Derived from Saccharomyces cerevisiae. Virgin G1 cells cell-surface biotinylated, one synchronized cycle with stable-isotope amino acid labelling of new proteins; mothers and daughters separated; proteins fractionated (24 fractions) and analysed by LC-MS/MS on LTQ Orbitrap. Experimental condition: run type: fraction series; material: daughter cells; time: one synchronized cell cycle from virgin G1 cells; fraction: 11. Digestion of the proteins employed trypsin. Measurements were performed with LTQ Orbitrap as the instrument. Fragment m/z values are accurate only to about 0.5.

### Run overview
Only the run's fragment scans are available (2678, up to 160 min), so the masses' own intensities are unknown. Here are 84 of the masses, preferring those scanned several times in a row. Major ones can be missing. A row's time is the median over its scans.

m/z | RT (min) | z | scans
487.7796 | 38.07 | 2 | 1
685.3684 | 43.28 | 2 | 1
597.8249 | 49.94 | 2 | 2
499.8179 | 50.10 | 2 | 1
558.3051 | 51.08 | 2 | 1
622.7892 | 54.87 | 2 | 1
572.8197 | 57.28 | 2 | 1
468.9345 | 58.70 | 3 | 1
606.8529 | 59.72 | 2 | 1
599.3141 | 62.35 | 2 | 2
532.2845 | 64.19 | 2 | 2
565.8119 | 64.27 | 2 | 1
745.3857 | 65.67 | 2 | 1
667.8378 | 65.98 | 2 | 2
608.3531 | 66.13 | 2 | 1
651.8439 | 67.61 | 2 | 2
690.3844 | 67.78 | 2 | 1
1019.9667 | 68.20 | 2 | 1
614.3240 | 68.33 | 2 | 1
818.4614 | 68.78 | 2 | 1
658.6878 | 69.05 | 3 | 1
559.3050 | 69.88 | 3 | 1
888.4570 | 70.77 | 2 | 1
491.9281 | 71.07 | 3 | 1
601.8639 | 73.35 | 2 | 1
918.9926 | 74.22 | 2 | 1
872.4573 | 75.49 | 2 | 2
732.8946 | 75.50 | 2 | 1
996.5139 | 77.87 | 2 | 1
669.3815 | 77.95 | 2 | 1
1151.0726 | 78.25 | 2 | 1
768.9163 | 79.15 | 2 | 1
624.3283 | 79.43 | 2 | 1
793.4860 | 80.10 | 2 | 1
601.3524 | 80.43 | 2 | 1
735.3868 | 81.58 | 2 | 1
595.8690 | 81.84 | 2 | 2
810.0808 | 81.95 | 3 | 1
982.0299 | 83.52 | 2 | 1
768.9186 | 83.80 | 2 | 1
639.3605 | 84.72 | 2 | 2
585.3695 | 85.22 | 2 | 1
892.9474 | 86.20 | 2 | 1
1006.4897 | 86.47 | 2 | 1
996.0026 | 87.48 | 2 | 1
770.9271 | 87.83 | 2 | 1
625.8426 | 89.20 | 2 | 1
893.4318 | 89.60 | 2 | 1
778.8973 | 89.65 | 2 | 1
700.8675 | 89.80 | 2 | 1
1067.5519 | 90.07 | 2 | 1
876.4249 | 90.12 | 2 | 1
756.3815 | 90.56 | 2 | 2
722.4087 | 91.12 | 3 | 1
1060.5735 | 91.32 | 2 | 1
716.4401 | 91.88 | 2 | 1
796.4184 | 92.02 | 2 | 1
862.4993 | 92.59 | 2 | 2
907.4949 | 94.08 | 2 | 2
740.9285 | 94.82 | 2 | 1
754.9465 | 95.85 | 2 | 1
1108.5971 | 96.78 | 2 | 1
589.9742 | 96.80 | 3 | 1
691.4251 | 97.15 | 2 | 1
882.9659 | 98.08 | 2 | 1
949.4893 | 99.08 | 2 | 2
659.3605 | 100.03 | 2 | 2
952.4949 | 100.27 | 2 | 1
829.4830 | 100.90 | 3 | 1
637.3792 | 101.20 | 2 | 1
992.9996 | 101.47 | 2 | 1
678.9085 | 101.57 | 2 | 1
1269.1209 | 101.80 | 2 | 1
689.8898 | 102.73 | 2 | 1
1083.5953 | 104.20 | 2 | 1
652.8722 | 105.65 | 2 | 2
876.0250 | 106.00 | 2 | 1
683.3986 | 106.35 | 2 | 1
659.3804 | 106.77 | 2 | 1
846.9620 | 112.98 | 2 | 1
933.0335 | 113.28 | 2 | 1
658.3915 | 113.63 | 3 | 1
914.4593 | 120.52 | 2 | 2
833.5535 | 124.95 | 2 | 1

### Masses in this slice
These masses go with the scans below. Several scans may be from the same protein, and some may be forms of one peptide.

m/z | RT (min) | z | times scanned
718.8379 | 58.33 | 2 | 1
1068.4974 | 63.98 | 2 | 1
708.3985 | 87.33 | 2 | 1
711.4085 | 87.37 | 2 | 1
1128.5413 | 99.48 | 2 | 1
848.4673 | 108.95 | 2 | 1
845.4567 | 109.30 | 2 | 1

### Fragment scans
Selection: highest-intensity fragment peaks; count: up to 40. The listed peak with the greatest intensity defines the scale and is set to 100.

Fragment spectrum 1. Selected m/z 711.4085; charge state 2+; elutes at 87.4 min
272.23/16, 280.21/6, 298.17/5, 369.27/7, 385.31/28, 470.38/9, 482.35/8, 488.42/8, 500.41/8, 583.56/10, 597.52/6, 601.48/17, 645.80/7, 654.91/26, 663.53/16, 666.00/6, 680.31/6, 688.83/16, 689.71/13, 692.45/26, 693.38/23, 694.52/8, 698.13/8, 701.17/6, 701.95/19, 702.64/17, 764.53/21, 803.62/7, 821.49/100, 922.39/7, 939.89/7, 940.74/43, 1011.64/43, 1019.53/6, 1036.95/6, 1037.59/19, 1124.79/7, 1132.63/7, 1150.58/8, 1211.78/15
Sequence: IPSIALGTYDIPR[Label:13C(6)] (0.99)
Identified fragments: 940.74 is y8 | 1011.64 is y9 | 654.91 is y12^2+ | 702.64 is parent-H2O^2+ | 1211.78 is y11 | 482.35 is b5 | 488.42 is y4-H2O | 1124.79 is y10 | 280.21 is b3-H2O | 597.52 is y11-H2O^2+ | 298.17 is b3

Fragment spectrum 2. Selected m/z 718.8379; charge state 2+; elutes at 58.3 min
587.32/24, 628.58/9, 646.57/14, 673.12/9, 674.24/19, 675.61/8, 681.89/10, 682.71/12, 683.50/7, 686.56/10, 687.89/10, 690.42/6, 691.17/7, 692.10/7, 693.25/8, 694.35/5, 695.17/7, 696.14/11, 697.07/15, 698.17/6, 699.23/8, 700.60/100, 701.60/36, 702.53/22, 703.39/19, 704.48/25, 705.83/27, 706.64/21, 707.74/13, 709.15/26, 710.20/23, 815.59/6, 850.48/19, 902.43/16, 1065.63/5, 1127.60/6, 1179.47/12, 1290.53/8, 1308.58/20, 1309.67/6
Sequence: KENYSIDNYYK (0.99)
Identified fragments: 587.32 is y4 | 1308.58 is y10 | 850.48 is b7 | 902.43 is y7 | 1179.47 is y9 | 1127.60 is b9 | 1309.67 is y10 M+1 | 815.59 is y6 | 1065.63 is y8

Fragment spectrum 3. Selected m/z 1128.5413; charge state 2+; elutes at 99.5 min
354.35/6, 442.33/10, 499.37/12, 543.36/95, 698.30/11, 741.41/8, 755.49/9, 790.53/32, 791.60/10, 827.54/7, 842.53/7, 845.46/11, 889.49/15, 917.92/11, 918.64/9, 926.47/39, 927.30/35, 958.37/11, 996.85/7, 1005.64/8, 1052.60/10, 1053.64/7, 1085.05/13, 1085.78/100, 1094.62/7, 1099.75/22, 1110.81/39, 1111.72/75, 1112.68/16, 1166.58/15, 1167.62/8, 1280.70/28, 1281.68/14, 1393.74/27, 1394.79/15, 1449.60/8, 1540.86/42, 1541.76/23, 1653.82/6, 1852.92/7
Sequence: MDGTPTLFLNNYVC[Carbamidomethyl]QQLNK (0.99)
Identified fragments: 1540.86 is y12 | 926.47 is y15^2+ | 790.53 is y6 | 1280.70 is y10 | 1393.74 is y11 | 1541.76 is y12 M+1 | 889.49 is y7 | 1394.79 is y11 M+1 | 1166.58 is y9 | 1281.68 is y10 M+1 | 698.30 is b7-H2O | 845.46 is b8-H2O | 791.60 is y6 M+1 | 1052.60 is y8 | 1449.60 is b13-NH3 | 1005.64 is y17^2+ | 1167.62 is y9 M+1 | 827.54 is y13^2+ | 996.85 is y17-H2O^2+ | 1053.64 is y8 M+1 | 1653.82 is y13

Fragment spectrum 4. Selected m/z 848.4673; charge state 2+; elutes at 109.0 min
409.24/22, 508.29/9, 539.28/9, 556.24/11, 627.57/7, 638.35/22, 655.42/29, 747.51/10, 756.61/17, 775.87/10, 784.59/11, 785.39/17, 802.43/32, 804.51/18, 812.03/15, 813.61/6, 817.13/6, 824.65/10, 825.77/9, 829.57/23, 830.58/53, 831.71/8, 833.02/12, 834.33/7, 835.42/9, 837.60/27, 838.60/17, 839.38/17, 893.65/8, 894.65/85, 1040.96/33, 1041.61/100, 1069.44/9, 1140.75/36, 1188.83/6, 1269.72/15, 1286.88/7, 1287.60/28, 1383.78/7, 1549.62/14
Sequence: IAQNEVFGPILVMMK[Label:13C(6)] (0.99)
Identified fragments: 1041.61 is y9 | 894.65 is y8 | 1140.75 is y10 | 802.43 is b7 | 655.42 is b6 | 837.60 is y7 | 638.35 is b6-NH3 | 409.24 is b4-H2O | 839.38 is parent-H2O^2+ | 756.61 is y13^2+ | 785.39 is b7-NH3 | 838.60 is y7 M+1 | 1269.72 is y11 | 556.24 is b5 | 747.51 is y13-H2O^2+ | 539.28 is b5-NH3 | 1383.78 is y12

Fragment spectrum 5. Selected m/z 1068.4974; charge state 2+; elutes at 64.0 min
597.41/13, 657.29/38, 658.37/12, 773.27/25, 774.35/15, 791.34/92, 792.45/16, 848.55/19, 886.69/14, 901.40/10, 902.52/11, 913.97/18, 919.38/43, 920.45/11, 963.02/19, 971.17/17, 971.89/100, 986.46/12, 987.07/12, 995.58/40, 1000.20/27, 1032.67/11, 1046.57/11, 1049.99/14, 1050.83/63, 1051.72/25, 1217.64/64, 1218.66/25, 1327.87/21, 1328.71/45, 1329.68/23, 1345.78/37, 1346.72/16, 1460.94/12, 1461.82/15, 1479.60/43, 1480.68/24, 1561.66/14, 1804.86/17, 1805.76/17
Sequence: HGHNETDQPSFTQPLMYK[Label:13C(6)] (0.99)
Identified fragments: 971.89 is y16^2+ | 791.34 is b7 | 1217.64 is y10 | 1328.71 is y11-NH3 | 919.38 is b8 | 1479.60 is b13 | 657.29 is y5 | 1345.78 is y11 | 1000.20 is y17^2+ | 1218.66 is y10 M+1 | 773.27 is b7-H2O | 1480.68 is b13 M+1 | 1329.68 is y11-NH3 M+1 | 1804.86 is y15 | 1805.76 is y15 M+1 | 1346.72 is y11 M+1 | 792.45 is b7 M+1 | 1561.66 is y13 | 886.69 is y7 | 920.45 is b8 M+1 | 901.40 is b8-H2O

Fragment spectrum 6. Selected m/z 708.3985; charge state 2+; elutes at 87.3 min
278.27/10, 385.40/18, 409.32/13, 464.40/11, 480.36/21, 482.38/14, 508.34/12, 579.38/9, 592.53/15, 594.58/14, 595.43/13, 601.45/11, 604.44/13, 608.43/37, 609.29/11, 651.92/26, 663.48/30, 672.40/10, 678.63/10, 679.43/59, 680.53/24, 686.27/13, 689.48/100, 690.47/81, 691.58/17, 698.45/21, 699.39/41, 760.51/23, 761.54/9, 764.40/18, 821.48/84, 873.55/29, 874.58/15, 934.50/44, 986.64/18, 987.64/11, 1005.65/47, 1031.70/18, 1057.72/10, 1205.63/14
Compared with scan 1, this peptide measures about 6.02 Da lighter. Shared peaks include scan 1's b5. Moved by the same mass, divided by the ion's charge: that scan's y8 to 934.50, y9 to 1005.65, y11 to 1205.63, y12^2+ to 651.92.
Sequence: IPSIALGTYDIPR (0.99)
Identified fragments: 821.48 is y7 | 1005.65 is y9 | 934.50 is y8 | 699.39 is parent-H2O^2+ | 663.48 is y5 | 651.92 is y12^2+ | 1031.70 is b10 | 385.40 is y3 | 764.40 is y6 | 594.58 is y11-H2O^2+ | 482.38 is b5 | 1205.63 is y11 | 464.40 is b5-H2O

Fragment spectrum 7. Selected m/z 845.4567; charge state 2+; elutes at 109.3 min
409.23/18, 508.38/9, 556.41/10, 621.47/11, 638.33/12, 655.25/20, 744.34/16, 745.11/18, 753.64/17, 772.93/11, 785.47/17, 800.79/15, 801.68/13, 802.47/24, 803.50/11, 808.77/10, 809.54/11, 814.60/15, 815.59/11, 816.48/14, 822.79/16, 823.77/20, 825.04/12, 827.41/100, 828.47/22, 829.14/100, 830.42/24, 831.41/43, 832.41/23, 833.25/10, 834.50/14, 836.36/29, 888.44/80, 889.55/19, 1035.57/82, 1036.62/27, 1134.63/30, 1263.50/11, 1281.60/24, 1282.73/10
Against scan 4, the neutral mass is about 6.02 Da lighter. Recurring here: scan 4's b5, b6 and b7. Shifted by that mass, divided by the ion's charge: that scan's y7 to 831.41, y8 to 888.44, y9 to 1035.57, y10 to 1134.63, y13^2+ to 753.64.
Sequence: IAQNEVFGPILVMMK (0.99)
Identified fragments: 1035.57 is y9 | 888.44 is y8 | 831.41 is y7 | 1134.63 is y10 | 836.36 is parent-H2O^2+ | 1036.62 is y9 M+1 | 1281.60 is b12 | 802.47 is b7 | 832.41 is y7 M+1 | 655.25 is b6 | 889.55 is y8 M+1 | 409.23 is y3 or b4-H2O | 753.64 is y13^2+ | 785.47 is b7-NH3 | 638.33 is b6-NH3 | 803.50 is b7 M+1 | 1263.50 is y11 or b12-H2O | 621.47 is y5 | 1282.73 is b12 M+1 | 556.41 is b5 | 508.38 is y4

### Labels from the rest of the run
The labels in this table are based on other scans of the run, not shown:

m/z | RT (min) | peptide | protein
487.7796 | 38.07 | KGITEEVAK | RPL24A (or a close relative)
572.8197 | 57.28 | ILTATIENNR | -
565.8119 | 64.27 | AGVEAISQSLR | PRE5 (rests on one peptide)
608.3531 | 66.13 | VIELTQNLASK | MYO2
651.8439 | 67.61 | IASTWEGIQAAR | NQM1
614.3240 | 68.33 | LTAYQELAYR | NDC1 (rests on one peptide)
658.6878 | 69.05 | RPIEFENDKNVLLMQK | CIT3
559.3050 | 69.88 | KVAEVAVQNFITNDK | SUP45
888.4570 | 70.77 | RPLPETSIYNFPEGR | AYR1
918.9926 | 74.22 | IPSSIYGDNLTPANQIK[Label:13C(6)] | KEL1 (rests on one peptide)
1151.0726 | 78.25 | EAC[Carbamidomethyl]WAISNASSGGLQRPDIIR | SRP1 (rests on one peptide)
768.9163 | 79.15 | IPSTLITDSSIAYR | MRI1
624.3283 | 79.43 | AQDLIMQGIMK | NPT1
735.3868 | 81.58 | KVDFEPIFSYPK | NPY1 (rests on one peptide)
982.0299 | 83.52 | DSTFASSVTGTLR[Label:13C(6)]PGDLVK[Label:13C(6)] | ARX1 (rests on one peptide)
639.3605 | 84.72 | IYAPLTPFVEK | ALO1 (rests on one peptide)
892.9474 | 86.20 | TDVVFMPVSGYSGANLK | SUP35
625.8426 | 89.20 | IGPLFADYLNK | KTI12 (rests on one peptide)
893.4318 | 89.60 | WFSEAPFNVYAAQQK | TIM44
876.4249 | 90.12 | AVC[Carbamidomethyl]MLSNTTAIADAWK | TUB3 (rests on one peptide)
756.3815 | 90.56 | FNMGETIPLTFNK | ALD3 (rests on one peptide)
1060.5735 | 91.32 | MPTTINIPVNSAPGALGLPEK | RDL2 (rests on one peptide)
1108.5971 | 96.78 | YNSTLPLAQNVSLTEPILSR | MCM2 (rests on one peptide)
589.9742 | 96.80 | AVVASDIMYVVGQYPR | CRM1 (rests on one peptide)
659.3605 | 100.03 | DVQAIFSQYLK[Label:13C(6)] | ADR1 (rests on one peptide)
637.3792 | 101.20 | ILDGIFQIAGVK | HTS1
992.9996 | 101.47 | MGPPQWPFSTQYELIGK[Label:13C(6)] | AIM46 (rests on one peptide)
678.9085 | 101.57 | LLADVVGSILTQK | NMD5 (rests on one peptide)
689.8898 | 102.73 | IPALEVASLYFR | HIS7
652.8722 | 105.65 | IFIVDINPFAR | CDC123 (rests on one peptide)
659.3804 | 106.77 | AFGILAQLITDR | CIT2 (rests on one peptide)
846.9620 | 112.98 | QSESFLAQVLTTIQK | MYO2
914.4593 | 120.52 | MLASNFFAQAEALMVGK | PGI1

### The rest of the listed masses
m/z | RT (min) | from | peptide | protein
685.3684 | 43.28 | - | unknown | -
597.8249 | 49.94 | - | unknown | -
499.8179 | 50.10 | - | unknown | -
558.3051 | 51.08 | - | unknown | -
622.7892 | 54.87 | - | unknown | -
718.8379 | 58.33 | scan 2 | KENYSIDNYYK | ISW1
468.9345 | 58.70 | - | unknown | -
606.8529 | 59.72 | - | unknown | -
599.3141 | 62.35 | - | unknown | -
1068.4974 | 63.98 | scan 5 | HGHNETDQPSFTQPLMYK[Label:13C(6)] | KGD1
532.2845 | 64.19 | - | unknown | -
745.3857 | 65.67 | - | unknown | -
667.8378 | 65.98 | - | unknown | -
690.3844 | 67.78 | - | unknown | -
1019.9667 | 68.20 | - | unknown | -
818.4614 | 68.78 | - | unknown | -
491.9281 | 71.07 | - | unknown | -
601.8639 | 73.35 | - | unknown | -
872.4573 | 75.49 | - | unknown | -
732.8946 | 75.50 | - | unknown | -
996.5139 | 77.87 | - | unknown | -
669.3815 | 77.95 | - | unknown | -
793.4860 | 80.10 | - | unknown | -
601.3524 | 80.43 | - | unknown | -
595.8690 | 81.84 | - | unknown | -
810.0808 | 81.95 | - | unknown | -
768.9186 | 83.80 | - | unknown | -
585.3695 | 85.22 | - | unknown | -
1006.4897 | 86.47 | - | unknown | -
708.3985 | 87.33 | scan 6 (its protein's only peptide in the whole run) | IPSIALGTYDIPR | YJR096W (rests on one peptide)
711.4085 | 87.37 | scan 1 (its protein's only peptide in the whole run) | IPSIALGTYDIPR[Label:13C(6)] | YJR096W (rests on one peptide)
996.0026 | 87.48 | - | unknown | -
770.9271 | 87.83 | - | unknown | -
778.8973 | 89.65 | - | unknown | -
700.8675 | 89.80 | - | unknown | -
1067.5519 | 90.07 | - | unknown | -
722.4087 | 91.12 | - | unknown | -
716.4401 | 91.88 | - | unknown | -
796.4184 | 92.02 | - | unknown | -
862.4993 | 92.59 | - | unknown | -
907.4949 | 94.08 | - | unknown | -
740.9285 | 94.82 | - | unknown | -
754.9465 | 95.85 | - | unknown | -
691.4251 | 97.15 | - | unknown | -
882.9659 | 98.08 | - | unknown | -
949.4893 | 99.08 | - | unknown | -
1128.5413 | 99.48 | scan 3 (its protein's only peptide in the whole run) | MDGTPTLFLNNYVC[Carbamidomethyl]QQLNK | CAT2 (rests on one peptide)
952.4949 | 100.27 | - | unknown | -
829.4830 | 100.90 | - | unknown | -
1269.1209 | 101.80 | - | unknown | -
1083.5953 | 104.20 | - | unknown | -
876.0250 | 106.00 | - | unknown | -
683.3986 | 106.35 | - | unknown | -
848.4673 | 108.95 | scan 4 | IAQNEVFGPILVMMK[Label:13C(6)] | MSC7
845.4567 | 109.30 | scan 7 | IAQNEVFGPILVMMK | MSC7
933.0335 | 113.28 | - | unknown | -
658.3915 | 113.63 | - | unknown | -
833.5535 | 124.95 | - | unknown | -